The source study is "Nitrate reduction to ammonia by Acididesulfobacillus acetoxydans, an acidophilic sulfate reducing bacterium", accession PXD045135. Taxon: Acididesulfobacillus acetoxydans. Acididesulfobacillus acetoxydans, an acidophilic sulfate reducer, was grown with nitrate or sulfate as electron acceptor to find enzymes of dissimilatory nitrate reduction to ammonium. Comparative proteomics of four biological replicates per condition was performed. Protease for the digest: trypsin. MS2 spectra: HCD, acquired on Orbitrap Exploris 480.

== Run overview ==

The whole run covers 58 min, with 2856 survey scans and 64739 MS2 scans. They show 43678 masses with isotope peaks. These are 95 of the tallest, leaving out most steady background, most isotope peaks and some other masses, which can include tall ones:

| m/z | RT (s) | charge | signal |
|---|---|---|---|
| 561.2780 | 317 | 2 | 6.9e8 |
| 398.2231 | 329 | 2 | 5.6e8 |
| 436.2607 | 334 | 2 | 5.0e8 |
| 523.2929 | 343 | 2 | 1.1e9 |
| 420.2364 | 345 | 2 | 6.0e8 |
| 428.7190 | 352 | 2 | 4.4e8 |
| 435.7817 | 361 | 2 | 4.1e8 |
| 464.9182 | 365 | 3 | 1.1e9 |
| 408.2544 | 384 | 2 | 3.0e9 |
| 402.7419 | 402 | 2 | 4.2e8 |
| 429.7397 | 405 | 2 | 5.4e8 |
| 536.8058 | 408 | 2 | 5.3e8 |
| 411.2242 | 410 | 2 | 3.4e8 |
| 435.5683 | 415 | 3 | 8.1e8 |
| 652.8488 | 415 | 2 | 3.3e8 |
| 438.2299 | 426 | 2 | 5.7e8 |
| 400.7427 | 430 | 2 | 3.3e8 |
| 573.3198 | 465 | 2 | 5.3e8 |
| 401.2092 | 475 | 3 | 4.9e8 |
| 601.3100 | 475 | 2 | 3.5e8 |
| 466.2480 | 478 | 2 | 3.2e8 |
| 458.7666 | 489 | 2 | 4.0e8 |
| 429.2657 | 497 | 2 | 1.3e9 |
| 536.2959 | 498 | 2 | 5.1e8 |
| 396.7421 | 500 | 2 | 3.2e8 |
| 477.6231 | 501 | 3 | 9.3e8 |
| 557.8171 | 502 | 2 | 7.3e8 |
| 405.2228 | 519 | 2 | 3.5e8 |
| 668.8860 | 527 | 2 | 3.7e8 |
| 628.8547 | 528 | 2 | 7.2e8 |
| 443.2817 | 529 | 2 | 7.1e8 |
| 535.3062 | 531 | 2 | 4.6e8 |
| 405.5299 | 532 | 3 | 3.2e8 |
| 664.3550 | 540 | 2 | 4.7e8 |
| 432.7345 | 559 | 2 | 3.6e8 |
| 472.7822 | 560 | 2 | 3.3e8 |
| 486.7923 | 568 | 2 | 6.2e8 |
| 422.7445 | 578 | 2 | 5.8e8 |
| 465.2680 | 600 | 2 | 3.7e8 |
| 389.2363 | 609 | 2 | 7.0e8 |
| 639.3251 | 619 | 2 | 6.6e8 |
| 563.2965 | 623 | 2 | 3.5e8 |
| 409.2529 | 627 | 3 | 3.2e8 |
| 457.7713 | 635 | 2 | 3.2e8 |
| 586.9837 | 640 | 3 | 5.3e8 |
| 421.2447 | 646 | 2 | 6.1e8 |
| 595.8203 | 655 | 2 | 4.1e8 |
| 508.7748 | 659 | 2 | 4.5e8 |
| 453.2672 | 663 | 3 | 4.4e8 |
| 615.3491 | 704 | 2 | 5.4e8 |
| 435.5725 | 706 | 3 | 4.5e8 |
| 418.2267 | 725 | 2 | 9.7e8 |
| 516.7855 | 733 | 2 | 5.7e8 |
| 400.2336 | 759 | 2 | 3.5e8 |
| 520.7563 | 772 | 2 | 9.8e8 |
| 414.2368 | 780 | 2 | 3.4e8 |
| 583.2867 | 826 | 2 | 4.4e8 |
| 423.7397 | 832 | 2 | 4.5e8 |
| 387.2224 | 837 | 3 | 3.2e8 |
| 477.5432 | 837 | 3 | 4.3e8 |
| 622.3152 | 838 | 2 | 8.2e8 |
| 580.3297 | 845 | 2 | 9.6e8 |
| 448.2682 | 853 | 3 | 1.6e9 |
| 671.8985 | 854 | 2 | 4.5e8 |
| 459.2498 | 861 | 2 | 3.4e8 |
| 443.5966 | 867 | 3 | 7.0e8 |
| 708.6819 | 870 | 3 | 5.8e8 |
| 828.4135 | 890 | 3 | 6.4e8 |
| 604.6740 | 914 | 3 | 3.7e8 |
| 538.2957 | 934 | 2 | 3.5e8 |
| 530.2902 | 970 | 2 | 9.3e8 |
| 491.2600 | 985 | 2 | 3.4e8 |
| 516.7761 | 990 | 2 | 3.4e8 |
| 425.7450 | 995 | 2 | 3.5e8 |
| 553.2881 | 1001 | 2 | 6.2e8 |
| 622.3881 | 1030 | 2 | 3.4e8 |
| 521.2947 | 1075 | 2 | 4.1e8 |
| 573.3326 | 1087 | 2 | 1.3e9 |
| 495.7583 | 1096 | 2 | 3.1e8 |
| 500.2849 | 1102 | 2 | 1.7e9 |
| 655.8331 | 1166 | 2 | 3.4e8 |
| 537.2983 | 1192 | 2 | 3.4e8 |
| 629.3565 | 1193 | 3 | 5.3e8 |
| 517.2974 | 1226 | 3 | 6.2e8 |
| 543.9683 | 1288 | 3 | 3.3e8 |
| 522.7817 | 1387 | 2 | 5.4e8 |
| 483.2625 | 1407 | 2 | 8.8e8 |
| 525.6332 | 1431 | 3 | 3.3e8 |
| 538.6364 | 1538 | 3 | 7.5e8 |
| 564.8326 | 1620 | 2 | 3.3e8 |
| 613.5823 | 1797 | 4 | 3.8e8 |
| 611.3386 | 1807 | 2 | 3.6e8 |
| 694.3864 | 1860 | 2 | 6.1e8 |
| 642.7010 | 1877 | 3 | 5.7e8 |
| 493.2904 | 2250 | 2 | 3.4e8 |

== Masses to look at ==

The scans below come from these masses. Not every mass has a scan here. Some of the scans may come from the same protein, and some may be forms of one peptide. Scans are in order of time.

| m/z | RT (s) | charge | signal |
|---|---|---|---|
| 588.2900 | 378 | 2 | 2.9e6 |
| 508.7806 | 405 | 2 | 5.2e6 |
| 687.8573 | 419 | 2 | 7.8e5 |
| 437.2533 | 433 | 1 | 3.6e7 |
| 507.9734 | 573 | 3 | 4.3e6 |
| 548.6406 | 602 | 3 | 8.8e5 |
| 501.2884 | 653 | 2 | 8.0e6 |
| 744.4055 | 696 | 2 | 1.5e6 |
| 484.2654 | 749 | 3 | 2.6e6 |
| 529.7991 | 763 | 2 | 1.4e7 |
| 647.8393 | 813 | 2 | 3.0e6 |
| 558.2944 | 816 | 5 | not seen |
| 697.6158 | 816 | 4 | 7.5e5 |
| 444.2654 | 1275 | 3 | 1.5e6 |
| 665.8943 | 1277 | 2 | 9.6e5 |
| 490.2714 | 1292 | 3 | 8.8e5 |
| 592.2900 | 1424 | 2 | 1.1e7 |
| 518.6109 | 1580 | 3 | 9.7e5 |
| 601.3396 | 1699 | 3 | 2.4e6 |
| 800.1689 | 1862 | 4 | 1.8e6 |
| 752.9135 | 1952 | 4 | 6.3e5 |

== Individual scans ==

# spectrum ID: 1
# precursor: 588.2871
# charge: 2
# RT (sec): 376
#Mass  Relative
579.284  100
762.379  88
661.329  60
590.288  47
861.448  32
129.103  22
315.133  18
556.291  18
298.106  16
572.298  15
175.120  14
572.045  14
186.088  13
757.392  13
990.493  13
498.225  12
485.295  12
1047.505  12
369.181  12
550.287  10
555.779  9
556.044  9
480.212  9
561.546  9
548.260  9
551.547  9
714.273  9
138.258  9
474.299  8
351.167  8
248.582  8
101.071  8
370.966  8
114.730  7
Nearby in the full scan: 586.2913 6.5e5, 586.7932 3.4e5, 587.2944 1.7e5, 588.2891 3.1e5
Matched peaks:
ion	m/z
y1 +R	175.120
y5	590.288
y6 +A	661.329
y7 +T	762.379
y8 +V	861.448
y9 +E	990.493
y10 +G	1047.505
b2 +QG	186.088
b3 +E	315.133
b3-NH3	298.106
b5-NH3	498.225
a1	101.071
parent-H2O²⁺	579.284
Match: QGEVTAGEQTR
Match probability: 99%
Source protein: ATP-dependent helicase/nuclease subunit A (addA, A0A8S0XXK1)

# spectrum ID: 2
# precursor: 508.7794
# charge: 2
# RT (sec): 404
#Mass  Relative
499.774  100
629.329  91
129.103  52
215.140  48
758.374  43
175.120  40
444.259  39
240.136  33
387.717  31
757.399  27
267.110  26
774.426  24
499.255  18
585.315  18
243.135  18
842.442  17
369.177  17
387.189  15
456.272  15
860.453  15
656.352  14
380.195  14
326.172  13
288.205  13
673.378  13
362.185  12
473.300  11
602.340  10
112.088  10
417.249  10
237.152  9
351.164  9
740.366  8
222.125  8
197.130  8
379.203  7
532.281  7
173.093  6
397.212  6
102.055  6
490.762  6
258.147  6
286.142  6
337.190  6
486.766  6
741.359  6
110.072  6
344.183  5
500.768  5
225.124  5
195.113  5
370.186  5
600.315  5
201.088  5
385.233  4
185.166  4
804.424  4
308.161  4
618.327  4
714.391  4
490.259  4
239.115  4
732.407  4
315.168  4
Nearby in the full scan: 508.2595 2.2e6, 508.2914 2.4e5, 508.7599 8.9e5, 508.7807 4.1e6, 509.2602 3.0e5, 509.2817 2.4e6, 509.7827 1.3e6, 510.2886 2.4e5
Matched peaks:
ion	m/z
y1 +R	175.120
y4 +AAR	473.300
y4²⁺	237.152
y5 +E	602.340
y6 +A	673.378
y6²⁺	337.190
y7 +T	774.426
y7²⁺	387.717
y8²⁺ +L	444.259
b2 +EL	243.135
b3 +T	344.183
b8	842.442
y3-NH3	385.233
y4-NH3	456.272
y5-NH3	585.315
y6-NH3	656.352
y7-NH3	757.399
y7-NH3²⁺	379.203
b2-H2O	225.124
b3-H2O	326.172
b4-H2O	397.212
a1	102.055
a2	215.140
parent-H2O²⁺	499.774
internal-TA	173.093
internal-AE	201.088
imm R-NH3	112.088
Match: ELTAEAARR
Match probability: 99%
Source protein: Protein MutL (DEACI_0130, A0A8S0WKN9)
Likely also present: EKEPDEIR (2+), giving b2 258.147, y2 288.205, b3 387.189, y3 417.249, y5 629.329, y6 758.374

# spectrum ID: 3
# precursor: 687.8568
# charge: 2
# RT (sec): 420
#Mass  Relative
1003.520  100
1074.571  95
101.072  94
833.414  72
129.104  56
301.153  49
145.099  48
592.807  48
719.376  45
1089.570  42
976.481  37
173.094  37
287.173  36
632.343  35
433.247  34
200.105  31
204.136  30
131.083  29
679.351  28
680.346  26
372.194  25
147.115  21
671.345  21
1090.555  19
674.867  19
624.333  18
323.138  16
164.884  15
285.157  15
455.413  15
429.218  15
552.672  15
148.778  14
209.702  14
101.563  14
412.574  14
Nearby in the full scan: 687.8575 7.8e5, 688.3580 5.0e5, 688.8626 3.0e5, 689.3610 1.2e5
Matched peaks:
ion	m/z
y1 +K	147.115
y2 +G	204.136
y4 +TQ	433.247
y6 +AQ	632.343
y7 +S	719.376
y8 +N	833.414
y10 +GL	1003.520
y11 +A	1074.571
b2 +TA	173.094
b3 +Q	301.153
b4 +A	372.194
b5 +G	429.218
y1-H2O	129.104
y12-H2O²⁺	592.807
a2	145.099
parent-NH3²⁺	679.351
internal-AQ	200.105
internal-GLN	285.157
imm Q	101.072
Match: TAQAGLNSAQTQGK
Match probability: 99%
Source protein: Efflux transporter, RND family, MFP subunit (DEACI_0228, A0A8S0WDV8)

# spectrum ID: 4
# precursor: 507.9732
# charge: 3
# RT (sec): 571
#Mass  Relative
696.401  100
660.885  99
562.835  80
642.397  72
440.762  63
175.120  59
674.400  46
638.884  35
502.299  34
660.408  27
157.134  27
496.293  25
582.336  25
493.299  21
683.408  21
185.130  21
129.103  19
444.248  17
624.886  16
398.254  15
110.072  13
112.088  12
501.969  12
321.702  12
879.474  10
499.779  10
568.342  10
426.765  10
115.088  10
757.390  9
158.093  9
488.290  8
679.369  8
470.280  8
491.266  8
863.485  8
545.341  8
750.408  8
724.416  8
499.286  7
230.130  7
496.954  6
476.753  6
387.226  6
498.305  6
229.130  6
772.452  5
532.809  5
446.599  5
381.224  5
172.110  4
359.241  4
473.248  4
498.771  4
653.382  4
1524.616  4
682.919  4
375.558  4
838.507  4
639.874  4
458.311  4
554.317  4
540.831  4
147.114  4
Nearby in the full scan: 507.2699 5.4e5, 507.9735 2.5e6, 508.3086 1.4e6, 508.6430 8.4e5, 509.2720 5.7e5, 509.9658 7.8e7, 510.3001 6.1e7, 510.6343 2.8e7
Matched peaks:
ion	m/z
y1 +R	175.120
y3 +LA	359.241
y4 +V	458.311
y5 +S	545.341
y6 +P	642.397
y6²⁺	321.702
y11²⁺	562.835
y13³⁺ +GR	446.599
y14³⁺ +A	470.280
b2 +LA	185.130
b4 +GR	398.254
b7 +PTG	653.382
b8 +A	724.416
b9²⁺ +R	440.762
b11²⁺ +PS	532.809
b12²⁺ +V	582.336
b13²⁺ +L	638.884
b14²⁺ +A	674.400
y1-NH3	158.093
y2-NH3	229.130
y8-NH3²⁺	426.765
y11-NH3²⁺	554.317
y13-NH3²⁺	660.885
y14-NH3²⁺	696.401
b4-NH3	381.224
b9-NH3	863.485
a2	157.134
parent-H2O³⁺	501.969
parent-NH3³⁺	502.299
imm R-NH3	112.088
Match: LAGRPTGARPSVLAR
Match probability: 99%
Source protein: ATP-dependent helicase/nuclease subunit A (addA, A0A8S0XXK1)

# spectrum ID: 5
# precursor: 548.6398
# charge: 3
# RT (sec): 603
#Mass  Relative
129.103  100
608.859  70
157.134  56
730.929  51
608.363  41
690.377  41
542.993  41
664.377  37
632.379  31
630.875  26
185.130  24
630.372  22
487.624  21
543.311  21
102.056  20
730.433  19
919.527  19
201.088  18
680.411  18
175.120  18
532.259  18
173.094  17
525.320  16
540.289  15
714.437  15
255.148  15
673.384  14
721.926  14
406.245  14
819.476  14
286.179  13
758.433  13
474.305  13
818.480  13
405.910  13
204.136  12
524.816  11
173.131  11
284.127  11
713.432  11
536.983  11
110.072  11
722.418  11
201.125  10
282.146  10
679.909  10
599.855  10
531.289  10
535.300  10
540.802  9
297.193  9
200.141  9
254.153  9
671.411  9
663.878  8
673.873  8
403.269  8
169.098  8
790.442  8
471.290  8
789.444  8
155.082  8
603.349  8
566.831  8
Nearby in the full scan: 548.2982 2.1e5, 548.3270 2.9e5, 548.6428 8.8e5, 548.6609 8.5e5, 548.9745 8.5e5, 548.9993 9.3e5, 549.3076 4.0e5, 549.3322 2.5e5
Matched peaks:
ion	m/z
y1 +R	175.120
y5	632.379
y7 +SV	818.480
y8 +T	919.527
y11²⁺ +PAK	608.363
y13²⁺ +VE	722.418
b2 +EA	201.088
y3-NH3²⁺	200.141
y6-H2O	713.432
y12-H2O²⁺	663.878
b3-H2O	282.146
a1	102.056
a2	173.094
internal-PAK	297.193
Match: EAVEPAKTSVSELKR
Match probability: 90%
Source protein: ATP-dependent helicase/nuclease subunit A (addA, A0A8S0XXK1)
Likely also present: ALTVKVDKVSEAAKGK (3+), giving b2 185.130, y2 204.136, b3 286.179, y4 403.269, y5 474.305, y6 603.349

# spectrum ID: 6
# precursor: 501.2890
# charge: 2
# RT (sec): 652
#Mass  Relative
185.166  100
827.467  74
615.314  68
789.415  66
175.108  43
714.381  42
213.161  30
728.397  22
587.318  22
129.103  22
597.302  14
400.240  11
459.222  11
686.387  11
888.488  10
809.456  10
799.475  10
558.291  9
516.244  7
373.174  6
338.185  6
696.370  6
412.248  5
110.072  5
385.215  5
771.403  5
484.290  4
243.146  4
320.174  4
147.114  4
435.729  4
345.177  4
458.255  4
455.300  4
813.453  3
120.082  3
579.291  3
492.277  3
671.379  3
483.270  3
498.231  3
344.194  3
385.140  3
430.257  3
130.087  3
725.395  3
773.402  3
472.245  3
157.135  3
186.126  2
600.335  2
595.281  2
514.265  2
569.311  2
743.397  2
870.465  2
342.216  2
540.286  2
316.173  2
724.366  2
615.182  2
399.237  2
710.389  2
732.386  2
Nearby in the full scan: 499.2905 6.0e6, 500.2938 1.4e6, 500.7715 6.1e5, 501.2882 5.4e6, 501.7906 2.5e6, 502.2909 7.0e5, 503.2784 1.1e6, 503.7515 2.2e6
Matched peaks:
ion	m/z
y2 +VG	175.108
y7²⁺	338.185
y8 +G	732.386
y9 +G	789.415
y10 +V	888.488
b2 +LV	213.161
b5 +GGK	455.300
b7 +TD	671.379
b8 +G	728.397
b9 +V	827.467
y8-H2O	714.381
y9-H2O	771.403
y10-H2O	870.465
b8-H2O	710.389
b9-H2O	809.456
a2	185.166
a9	799.475
parent-H2O²⁺	492.277
internal-GK	186.126
internal-GGK	243.146
internal-VGGK	342.216
internal-GGKT	344.194
internal-KTD	345.177
internal-TDGV	373.174
Match: LVGGKTDGVVG
Match probability: 99%
Source protein: Protein MutL (DEACI_0130, A0A8S0WKN9)

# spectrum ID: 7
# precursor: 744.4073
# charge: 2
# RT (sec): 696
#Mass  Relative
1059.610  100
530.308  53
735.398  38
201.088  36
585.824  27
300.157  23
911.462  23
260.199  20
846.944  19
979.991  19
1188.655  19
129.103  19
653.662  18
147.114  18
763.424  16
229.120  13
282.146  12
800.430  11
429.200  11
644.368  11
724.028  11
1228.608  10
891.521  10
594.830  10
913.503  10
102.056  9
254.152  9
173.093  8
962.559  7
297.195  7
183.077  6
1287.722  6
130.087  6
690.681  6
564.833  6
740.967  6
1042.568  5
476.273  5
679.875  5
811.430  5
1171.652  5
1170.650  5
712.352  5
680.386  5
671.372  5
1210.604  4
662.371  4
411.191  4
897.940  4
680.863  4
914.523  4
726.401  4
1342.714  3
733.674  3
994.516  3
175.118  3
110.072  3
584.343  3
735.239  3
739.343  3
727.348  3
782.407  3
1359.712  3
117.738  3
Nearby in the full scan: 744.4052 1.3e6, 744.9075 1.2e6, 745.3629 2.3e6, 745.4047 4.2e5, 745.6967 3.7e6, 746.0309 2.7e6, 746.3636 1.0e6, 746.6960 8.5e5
Compared with scan 5, the neutral mass is about 156.10 Da lighter. Recurring here: that scan's b2. Moved by the same mass, divided by the ion's charge: scan 5's y5 to 476.273 (y4 here), y7 to 662.371 (y6 here), y8 to 763.424 (y7 here), y11²⁺ to 530.308 (y10²⁺ here), y13²⁺ to 644.368 (y12²⁺ here).
Matched peaks:
ion	m/z
y1 +K	147.114
y2 +L	260.199
y4 +SE	476.273
y6 +SV	662.371
y7 +T	763.424
y8 +K	891.521
y9 +A	962.559
y10 +P	1059.610
y10²⁺	530.308
y11 +E	1188.655
y11²⁺	594.830
y12 +V	1287.722
y12²⁺	644.368
b2 +EA	201.088
b3 +V	300.157
b4 +E	429.200
b12	1228.608
y1-H2O	129.103
y1-NH3	130.087
y11-H2O	1170.650
y11-H2O²⁺	585.824
y13-NH3²⁺	671.372
b2-H2O	183.077
b3-H2O	282.146
b4-H2O	411.191
b10-H2O	994.516
b12-H2O	1210.604
a1	102.056
a2	173.093
parent-H2O²⁺	735.398
internal-VE	229.120
internal-PAK	297.195
internal-PAKTSV	584.343
y11-H2O isotope	1171.652
Match: EAVEPAKTSVSELK
Match probability: 99%
Source protein: ATP-dependent helicase/nuclease subunit A (addA, A0A8S0XXK1)

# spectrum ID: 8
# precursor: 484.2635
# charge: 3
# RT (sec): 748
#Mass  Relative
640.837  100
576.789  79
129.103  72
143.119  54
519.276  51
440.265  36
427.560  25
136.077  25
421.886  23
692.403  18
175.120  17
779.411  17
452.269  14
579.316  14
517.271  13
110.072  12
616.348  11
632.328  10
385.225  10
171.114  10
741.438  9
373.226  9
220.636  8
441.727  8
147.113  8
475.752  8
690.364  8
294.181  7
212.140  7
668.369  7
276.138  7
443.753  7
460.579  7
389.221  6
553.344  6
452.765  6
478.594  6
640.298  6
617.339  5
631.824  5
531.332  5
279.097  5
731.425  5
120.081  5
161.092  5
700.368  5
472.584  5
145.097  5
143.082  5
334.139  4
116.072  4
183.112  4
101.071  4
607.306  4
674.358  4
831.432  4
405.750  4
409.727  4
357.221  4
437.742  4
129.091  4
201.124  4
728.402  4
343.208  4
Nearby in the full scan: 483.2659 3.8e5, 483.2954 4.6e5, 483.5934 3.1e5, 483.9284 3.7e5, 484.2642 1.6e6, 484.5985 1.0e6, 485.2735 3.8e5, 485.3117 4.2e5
Matched peaks:
ion	m/z
y1 +R	175.120
y6²⁺	373.226
y7²⁺ +E	437.742
y8²⁺ +Y	519.276
y9²⁺ +D	576.789
y10²⁺ +K	640.837
y10³⁺	427.560
y11²⁺ +V	690.364
b2 +AV	171.114
y6-NH3	728.402
y10-H2O²⁺	631.824
y10-NH3²⁺	632.328
a2	143.119
internal-DY	279.097
imm Y	136.077
Match: AVKDYETEIARR
Match probability: 99%
Source protein: ATP-dependent helicase/nuclease subunit A (addA, A0A8S0XXK1)

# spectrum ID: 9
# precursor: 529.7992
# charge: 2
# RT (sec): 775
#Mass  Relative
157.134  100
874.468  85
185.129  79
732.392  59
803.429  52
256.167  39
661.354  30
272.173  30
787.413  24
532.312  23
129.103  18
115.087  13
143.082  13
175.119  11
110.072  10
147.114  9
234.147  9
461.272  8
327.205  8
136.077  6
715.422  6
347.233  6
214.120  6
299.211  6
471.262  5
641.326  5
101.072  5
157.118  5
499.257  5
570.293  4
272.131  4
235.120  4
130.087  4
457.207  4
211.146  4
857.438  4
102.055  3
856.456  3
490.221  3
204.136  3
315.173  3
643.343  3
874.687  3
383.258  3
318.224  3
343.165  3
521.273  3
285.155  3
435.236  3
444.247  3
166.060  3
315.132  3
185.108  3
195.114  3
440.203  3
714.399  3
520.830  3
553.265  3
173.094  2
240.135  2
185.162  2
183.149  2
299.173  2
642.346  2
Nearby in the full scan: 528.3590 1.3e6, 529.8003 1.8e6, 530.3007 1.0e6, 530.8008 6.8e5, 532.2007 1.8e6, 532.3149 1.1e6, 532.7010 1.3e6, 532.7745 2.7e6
Matched peaks:
ion	m/z
y1 +K	147.114
y2 +S	234.147
y3 +L	347.233
y4 +N	461.272
y5 +A	532.312
y6 +E	661.354
y7 +A	732.392
y8 +A	803.429
y9 +A	874.468
b2 +AL	185.129
b3 +A	256.167
b4 +A	327.205
y1-H2O	129.103
y1-NH3	130.087
y4-NH3	444.247
y6-H2O	643.343
y9-H2O	856.456
y9-NH3	857.438
a2	157.134
a4	299.211
internal-AA-CO	115.087
internal-AA	143.082
internal-AAA	214.120
internal-ANL	299.173
internal-EAN	315.132
internal-AAAE	343.165
imm E	102.055
Match: ALAAAEANLSK
Match probability: 99%
Source protein: Efflux transporter, RND family, MFP subunit (DEACI_0228, A0A8S0WDV8)

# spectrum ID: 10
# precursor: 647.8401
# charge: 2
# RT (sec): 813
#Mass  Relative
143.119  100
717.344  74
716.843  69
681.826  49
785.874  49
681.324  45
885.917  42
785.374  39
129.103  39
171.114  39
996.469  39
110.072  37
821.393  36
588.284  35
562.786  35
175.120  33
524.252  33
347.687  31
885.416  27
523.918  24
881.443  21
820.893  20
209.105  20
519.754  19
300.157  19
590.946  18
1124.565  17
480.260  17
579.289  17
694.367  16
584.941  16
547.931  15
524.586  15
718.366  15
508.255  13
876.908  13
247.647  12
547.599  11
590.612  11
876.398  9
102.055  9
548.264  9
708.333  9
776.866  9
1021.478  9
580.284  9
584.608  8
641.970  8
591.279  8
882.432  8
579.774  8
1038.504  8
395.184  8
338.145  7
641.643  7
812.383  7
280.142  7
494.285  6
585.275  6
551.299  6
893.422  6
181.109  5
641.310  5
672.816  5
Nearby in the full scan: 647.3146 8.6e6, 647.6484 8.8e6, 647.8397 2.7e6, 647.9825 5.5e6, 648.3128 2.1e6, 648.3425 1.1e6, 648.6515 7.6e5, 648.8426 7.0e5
Relative to scan 8, this peptide measures about 156.10 Da lighter. Recurring here: that scan's b2 and y1. Moved by the same mass, divided by the ion's charge: scan 8's y10²⁺ to 562.786 (y9²⁺ here).
Matched peaks:
ion	m/z
y1 +R	175.120
y7	881.443
y8 +D	996.469
y9 +K	1124.565
y9²⁺	562.786
b2 +AV	171.114
a2	143.119
imm E	102.055
Match: AVKDYETEIAR
Match probability: 99%
Source protein: ATP-dependent helicase/nuclease subunit A (addA, A0A8S0XXK1)
Likely also present: GIEAHAWHGATDAEYRR (3+), giving b3 300.157, y3 494.285, b5 508.255, b6 579.289, y5 694.367, y9 1038.504

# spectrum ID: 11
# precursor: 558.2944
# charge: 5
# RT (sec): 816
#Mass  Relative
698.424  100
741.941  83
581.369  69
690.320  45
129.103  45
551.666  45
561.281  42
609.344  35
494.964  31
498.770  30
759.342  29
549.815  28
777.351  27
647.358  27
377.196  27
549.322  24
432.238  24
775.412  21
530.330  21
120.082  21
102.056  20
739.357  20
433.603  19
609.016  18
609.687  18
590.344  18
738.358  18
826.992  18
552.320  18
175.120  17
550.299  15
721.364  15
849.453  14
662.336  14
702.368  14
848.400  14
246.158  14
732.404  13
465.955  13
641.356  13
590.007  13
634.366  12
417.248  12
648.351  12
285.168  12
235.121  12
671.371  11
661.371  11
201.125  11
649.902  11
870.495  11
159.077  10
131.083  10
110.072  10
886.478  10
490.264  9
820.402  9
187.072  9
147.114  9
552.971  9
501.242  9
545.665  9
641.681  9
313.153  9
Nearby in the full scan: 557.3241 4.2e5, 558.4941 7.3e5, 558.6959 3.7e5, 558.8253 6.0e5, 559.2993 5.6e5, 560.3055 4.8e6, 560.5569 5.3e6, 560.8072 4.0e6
Matched peaks:
ion	m/z
y1 +K	147.114
y11²⁺	581.369
y12²⁺ +H	649.902
y12³⁺	433.603
y13²⁺ +P	698.424
y13³⁺	465.955
y14²⁺ +S	741.941
y14³⁺	494.964
y16²⁺ +GL	826.992
y16³⁺	551.666
y17³⁺ +D	590.007
y18³⁺ +G	609.016
y19³⁺ +D	647.358
b2 +RQ	285.168
b3 +F	432.238
b4 +E	561.281
b5 +E	690.320
b6 +S	777.351
b7 +A	848.400
y1-H2O	129.103
b6-H2O	759.342
a7	820.402
internal-SA-CO	131.083
internal-SA	159.077
internal-AD	187.072
internal-LS	201.125
internal-PH	235.121
imm E	102.056
imm H	110.072
imm F	120.082
y17³⁺ isotope	590.344
Match: RQFEESADGDGLSPHPGAARPVLRPK
Match probability: 99%
Source protein: ATP-dependent helicase/nuclease subunit A (addA, A0A8S0XXK1)

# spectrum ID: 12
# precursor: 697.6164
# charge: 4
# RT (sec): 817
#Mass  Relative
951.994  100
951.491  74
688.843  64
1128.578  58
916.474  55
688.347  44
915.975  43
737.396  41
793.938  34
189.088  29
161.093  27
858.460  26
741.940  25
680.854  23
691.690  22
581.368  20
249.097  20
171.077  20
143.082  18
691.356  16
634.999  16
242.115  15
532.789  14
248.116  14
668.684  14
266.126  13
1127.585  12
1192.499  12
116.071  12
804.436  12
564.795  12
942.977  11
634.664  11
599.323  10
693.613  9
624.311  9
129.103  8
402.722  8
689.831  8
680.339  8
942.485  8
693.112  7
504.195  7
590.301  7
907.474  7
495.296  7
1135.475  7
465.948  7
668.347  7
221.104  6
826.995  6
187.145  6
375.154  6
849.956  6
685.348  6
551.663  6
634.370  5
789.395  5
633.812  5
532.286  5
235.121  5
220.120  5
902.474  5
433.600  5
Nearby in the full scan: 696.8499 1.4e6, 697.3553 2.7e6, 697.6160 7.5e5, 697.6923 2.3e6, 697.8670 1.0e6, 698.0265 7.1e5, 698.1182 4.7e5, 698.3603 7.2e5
The same neutral mass as scan 11, at another charge and at about the same time. The peaks in common include scan 11's y11²⁺, y12³⁺, y13³⁺, y14²⁺, y16²⁺ and y16³⁺.
Matched peaks:
ion	m/z
y11²⁺	581.368
y12³⁺ +H	433.600
y13³⁺ +P	465.948
y14²⁺ +S	741.940
y16²⁺ +GL	826.995
y16³⁺	551.663
b10	1135.475
b11 +G	1192.499
y1-H2O	129.103
parent-H2O⁴⁺	693.112
Match: RQFEESADGDGLSPHPGAARPVLRPK
Match probability: 60%
Source protein: ATP-dependent helicase/nuclease subunit A (addA, A0A8S0XXK1), if the peptide is right

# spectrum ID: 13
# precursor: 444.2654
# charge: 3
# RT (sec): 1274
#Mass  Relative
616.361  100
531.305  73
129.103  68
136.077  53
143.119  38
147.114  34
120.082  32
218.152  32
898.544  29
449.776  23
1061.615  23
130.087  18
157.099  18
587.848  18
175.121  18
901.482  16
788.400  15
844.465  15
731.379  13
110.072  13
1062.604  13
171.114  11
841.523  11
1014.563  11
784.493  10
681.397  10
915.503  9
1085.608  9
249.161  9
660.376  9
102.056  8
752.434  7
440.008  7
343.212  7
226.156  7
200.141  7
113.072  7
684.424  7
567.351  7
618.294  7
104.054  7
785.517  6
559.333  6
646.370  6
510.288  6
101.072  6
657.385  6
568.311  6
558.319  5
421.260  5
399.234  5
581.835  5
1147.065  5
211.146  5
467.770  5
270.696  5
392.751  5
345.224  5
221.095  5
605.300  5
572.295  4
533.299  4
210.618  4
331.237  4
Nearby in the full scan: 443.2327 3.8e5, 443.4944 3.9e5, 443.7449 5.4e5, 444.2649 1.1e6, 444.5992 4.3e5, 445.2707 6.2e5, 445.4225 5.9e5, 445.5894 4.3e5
Matched peaks:
ion	m/z
y1 +K	147.114
y2 +A	218.152
y3 +L	331.237
y7	784.493
y7²⁺	392.751
y8 +G	841.523
y8²⁺	421.260
y9 +G	898.544
y9²⁺	449.776
y10 +Y	1061.615
y10²⁺	531.305
y11²⁺ +I	587.848
y12²⁺ +G	616.361
b2 +VG	157.099
y1-NH3	130.087
y2-H2O	200.141
a2	129.103
internal-GI-CO	143.119
internal-GI	171.114
internal-YG	221.095
internal-PK	226.156
internal-PKDIL	567.351
imm Y	136.077
Match: VGIYGGPKDILAK
Match probability: 99%
Source protein: Elongator protein 3/MiaB/NifB (DEACI_1031, A0A8S0W266)

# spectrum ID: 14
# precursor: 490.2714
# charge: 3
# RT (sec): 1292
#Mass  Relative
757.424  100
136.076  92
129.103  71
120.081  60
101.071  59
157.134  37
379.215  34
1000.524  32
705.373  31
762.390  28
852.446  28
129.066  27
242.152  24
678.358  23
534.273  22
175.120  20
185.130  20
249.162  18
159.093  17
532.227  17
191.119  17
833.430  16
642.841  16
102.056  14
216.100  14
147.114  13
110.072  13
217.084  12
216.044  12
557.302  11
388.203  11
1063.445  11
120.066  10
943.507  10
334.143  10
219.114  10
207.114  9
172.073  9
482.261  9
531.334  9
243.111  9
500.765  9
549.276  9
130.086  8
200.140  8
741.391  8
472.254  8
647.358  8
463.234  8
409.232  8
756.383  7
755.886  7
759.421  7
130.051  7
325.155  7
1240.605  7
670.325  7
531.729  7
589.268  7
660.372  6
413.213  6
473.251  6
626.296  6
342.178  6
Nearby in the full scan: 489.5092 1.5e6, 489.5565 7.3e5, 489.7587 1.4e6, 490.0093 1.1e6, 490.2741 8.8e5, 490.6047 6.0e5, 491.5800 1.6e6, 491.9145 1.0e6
Matched peaks:
ion	m/z
y1 +R	175.120
y4 +EKV	531.334
y5 +E	660.372
y6 +P	757.424
y6²⁺	379.215
y7 +W	943.507
y7²⁺	472.254
y8 +G	1000.524
y8²⁺	500.765
y9²⁺ +L	557.302
y11²⁺ +GN	642.841
y12²⁺ +A	678.358
b2 +LA	185.130
b3 +G	242.152
a2	157.134
internal-AGN	243.111
internal-GNLG	342.178
imm E	102.056
imm W	159.093
Match: LAGNLGWPEEKVR
Match probability: 99%
Source protein: Protein MutL (DEACI_0130, A0A8S0WKN9)
Likely also present: FADIAGAMGK (2+), giving y1 147.114, b2 219.114, b3 334.143, y5 463.234, y6 534.273, y7 647.358, y8 762.390

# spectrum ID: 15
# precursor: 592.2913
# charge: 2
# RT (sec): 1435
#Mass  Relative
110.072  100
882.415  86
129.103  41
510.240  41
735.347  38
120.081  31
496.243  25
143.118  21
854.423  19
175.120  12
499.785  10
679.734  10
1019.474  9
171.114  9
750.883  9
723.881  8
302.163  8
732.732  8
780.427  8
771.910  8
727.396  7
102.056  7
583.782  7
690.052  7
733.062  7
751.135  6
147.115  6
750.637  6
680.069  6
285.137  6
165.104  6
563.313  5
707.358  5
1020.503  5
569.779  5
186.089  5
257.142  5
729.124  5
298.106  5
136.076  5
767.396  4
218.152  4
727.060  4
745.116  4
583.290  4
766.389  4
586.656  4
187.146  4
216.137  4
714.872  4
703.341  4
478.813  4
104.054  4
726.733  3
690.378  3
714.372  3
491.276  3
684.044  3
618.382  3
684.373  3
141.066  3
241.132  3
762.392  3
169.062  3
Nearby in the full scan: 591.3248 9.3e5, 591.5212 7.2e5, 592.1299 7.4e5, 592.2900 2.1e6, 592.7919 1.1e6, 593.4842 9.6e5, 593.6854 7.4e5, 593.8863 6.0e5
Matched peaks: none made
Match: no reliable match

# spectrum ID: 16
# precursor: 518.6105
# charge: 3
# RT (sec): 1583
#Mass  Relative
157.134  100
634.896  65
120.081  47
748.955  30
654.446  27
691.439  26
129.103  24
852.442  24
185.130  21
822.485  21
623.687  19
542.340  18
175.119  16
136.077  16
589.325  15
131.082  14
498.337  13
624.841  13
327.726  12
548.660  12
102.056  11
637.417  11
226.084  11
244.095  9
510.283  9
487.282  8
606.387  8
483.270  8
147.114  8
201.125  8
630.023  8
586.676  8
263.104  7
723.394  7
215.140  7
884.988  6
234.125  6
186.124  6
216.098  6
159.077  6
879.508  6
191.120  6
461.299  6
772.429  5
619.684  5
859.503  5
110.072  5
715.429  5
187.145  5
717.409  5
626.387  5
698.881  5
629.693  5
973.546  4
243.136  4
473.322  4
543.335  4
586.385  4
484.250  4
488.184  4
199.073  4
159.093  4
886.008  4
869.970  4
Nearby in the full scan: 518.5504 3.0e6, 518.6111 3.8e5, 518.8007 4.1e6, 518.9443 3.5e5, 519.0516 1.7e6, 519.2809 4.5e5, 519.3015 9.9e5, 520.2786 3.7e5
Matched peaks:
ion	m/z
y1 +R	175.119
y4 +GKL	473.322
y8	859.503
y9 +N	973.546
y9²⁺	487.282
y11²⁺ +GF	589.325
y12²⁺ +A	624.841
b2 +SA	159.077
a2	131.082
imm E	102.056
imm F	120.081
Match: SAFAGFNGSELGKLR
Match probability: 99%
Source protein: ATP-dependent helicase/nuclease subunit A (addA, A0A8S0XXK1)

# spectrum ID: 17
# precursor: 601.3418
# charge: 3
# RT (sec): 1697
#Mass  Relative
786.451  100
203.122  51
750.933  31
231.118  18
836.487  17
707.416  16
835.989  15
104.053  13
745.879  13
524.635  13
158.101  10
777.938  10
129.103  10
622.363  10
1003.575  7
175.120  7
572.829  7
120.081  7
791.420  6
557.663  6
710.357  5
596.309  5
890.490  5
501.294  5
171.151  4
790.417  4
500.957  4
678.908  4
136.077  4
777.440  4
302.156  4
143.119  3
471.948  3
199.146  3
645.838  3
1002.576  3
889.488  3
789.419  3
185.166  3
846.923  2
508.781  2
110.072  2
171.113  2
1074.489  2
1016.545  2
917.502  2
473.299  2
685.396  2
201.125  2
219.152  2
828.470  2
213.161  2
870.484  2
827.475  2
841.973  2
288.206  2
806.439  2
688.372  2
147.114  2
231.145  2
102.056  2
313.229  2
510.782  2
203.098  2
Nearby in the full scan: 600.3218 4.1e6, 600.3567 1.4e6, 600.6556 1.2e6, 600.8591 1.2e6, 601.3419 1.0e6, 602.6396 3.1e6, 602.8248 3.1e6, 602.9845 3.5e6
Matched peaks:
ion	m/z
y1 +R	175.120
y4 +AAR	473.299
y9	1016.545
y9²⁺	508.781
y10²⁺ +K	572.829
y11²⁺ +V	622.363
y12²⁺ +L	678.908
y13²⁺ +G	707.416
y14²⁺ +S	750.933
y14³⁺	500.957
y15³⁺ +A	524.635
y16²⁺ +V	835.989
y16³⁺	557.663
b2 +MV	231.118
b3 +A	302.156
b8	786.451
y8-NH3	870.484
y15-H2O²⁺	777.440
y15-NH3²⁺	777.938
y16-NH3²⁺	827.475
a2	203.122
internal-VA-CO	143.119
internal-VA	171.113
internal-LV-CO	185.166
internal-LV	213.161
imm E	102.056
imm M	104.053
y14³⁺ isotope	501.294
y16²⁺ isotope	836.487
Match: MVASGLVKELTAEAARR
Match probability: 99%
Source protein: Protein MutL (DEACI_0130, A0A8S0WKN9)

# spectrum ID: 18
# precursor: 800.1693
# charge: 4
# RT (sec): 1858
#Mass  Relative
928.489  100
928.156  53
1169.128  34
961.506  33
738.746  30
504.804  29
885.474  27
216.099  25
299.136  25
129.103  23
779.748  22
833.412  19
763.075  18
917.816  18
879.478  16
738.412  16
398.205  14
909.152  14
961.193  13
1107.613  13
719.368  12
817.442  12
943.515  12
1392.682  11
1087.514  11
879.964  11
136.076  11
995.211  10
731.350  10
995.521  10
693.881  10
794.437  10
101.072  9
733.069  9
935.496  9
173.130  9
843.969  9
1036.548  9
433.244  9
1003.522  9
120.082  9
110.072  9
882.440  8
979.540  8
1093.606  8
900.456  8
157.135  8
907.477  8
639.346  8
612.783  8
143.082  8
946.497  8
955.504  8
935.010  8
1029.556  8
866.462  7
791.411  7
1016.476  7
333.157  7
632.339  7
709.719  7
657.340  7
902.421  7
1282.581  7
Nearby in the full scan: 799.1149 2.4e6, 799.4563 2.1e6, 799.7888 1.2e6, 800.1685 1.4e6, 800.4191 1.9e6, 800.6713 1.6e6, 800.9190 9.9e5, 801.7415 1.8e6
Against scan 3, this peptide measures about 1822.95 Da heavier. The peaks in common include that scan's y4, y6, y7, y8 and y10.
Matched peaks:
ion	m/z
y4	433.244
y6 +AQ	632.339
y7 +S	719.368
y8 +N	833.412
y9 +L	946.497
y10 +G	1003.522
y17²⁺	843.969
y18²⁺ +A	879.478
y19²⁺ +Q	943.515
y30³⁺	995.521
b2 +AA	143.082
b10	900.456
y1-H2O	129.103
y9-H2O	928.489
y19-NH3²⁺	935.010
b10-H2O	882.440
imm Q	101.072
Match: AAAGEQTGLTVQNAQAALKTAQAGLNSAQTQGK
Match probability: 90%
Source protein: Efflux transporter, RND family, MFP subunit (DEACI_0228, A0A8S0WDV8)

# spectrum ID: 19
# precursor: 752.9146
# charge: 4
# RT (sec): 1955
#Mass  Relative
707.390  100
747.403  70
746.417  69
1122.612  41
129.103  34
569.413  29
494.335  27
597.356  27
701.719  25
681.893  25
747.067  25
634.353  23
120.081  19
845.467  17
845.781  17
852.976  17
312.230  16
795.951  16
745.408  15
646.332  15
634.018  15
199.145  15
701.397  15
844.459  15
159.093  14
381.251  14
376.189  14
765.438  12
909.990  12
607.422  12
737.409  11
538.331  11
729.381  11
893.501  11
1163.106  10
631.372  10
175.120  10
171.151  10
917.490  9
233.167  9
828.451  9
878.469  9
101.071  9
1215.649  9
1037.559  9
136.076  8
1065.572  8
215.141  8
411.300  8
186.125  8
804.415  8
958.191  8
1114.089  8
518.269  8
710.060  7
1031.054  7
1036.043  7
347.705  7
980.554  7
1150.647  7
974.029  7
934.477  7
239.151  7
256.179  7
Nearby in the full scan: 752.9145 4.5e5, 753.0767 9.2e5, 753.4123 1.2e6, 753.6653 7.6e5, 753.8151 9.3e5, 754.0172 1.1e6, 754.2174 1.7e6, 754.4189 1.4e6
Matched peaks:
ion	m/z
y1 +R	175.120
y5	518.269
y6 +Q	646.332
y7 +V	745.408
y8 +V	844.459
y19²⁺	1065.572
y22²⁺ +NSV	1215.649
b2 +VV	199.145
b3 +L	312.230
b4 +V	411.300
a2	171.151
imm Q	101.071
imm F	120.081
Match: VVLVPANSVLNIRNDQGEVFVVQNGTAR
Match probability: 90%
Source protein: Efflux transporter, RND family, MFP subunit (DEACI_0228, A0A8S0WDV8)
Likely also present: VRPPFPAQSGLWGKPTNINNVETWANVPHILRR (5+), giving b2 256.179, b5 597.356, b8 893.501, b10 1037.559, b11 1150.647

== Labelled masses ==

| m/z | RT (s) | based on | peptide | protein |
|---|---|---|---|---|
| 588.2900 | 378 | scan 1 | QGEVTAGEQTR | addA |
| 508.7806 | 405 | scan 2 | ELTAEAARR | Protein MutL (A0A8S0WKN9) |
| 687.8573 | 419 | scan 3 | TAQAGLNSAQTQGK | Efflux transporter, RND family, MFP subunit (A0A8S0WDV8) |
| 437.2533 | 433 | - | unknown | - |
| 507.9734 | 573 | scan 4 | LAGRPTGARPSVLAR | addA |
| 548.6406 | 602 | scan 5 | EAVEPAKTSVSELKR | addA |
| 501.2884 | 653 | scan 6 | LVGGKTDGVVG | Protein MutL (A0A8S0WKN9) |
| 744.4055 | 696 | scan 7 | EAVEPAKTSVSELK | addA |
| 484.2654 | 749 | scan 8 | AVKDYETEIARR | addA |
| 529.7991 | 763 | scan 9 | ALAAAEANLSK | Efflux transporter, RND family, MFP subunit (A0A8S0WDV8) |
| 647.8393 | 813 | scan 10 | AVKDYETEIAR | addA |
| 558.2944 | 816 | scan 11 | RQFEESADGDGLSPHPGAARPVLRPK | addA |
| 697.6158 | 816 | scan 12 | RQFEESADGDGLSPHPGAARPVLRPK (uncertain) | addA, if the peptide is right |
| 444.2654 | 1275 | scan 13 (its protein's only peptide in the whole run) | VGIYGGPKDILAK | Elongator protein 3/MiaB/NifB (A0A8S0W266) (rests on one peptide) |
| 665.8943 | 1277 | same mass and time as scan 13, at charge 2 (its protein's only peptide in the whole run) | VGIYGGPKDILAK | Elongator protein 3/MiaB/NifB (A0A8S0W266) (rests on one peptide) |
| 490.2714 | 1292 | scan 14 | LAGNLGWPEEKVR | Protein MutL (A0A8S0WKN9) |
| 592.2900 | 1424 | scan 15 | unknown | - |
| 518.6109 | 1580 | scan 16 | SAFAGFNGSELGKLR | addA |
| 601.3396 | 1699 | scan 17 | MVASGLVKELTAEAARR | Protein MutL (A0A8S0WKN9) |
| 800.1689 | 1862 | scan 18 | AAAGEQTGLTVQNAQAALKTAQAGLNSAQTQGK | Efflux transporter, RND family, MFP subunit (A0A8S0WDV8) |
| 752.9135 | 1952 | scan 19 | VVLVPANSVLNIRNDQGEVFVVQNGTAR | Efflux transporter, RND family, MFP subunit (A0A8S0WDV8) |

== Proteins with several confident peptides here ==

- Scans 1, 4, 5, 7, 8, 10, 11 and 16: 8 peptides of ATP-dependent helicase/nuclease subunit A (addA, A0A8S0XXK1). These scans cover residues 692-706, 1120-1130, 1205-1216, 1226-1266 and 1299-1313 of its 1493 residues. Scan 12 may belong here too.
- Scans 2, 6, 14 and 17: 4 peptides of Protein MutL (DEACI_0130, A0A8S0WKN9). These scans cover residues 75-91, 311-323 and 459-469 of its 469 residues.
- Scans 3, 9, 18 and 19: 4 peptides of Efflux transporter, RND family, MFP subunit (DEACI_0228, A0A8S0WDV8). These scans cover residues 115-147, 156-166 and 511-538 of its 595 residues.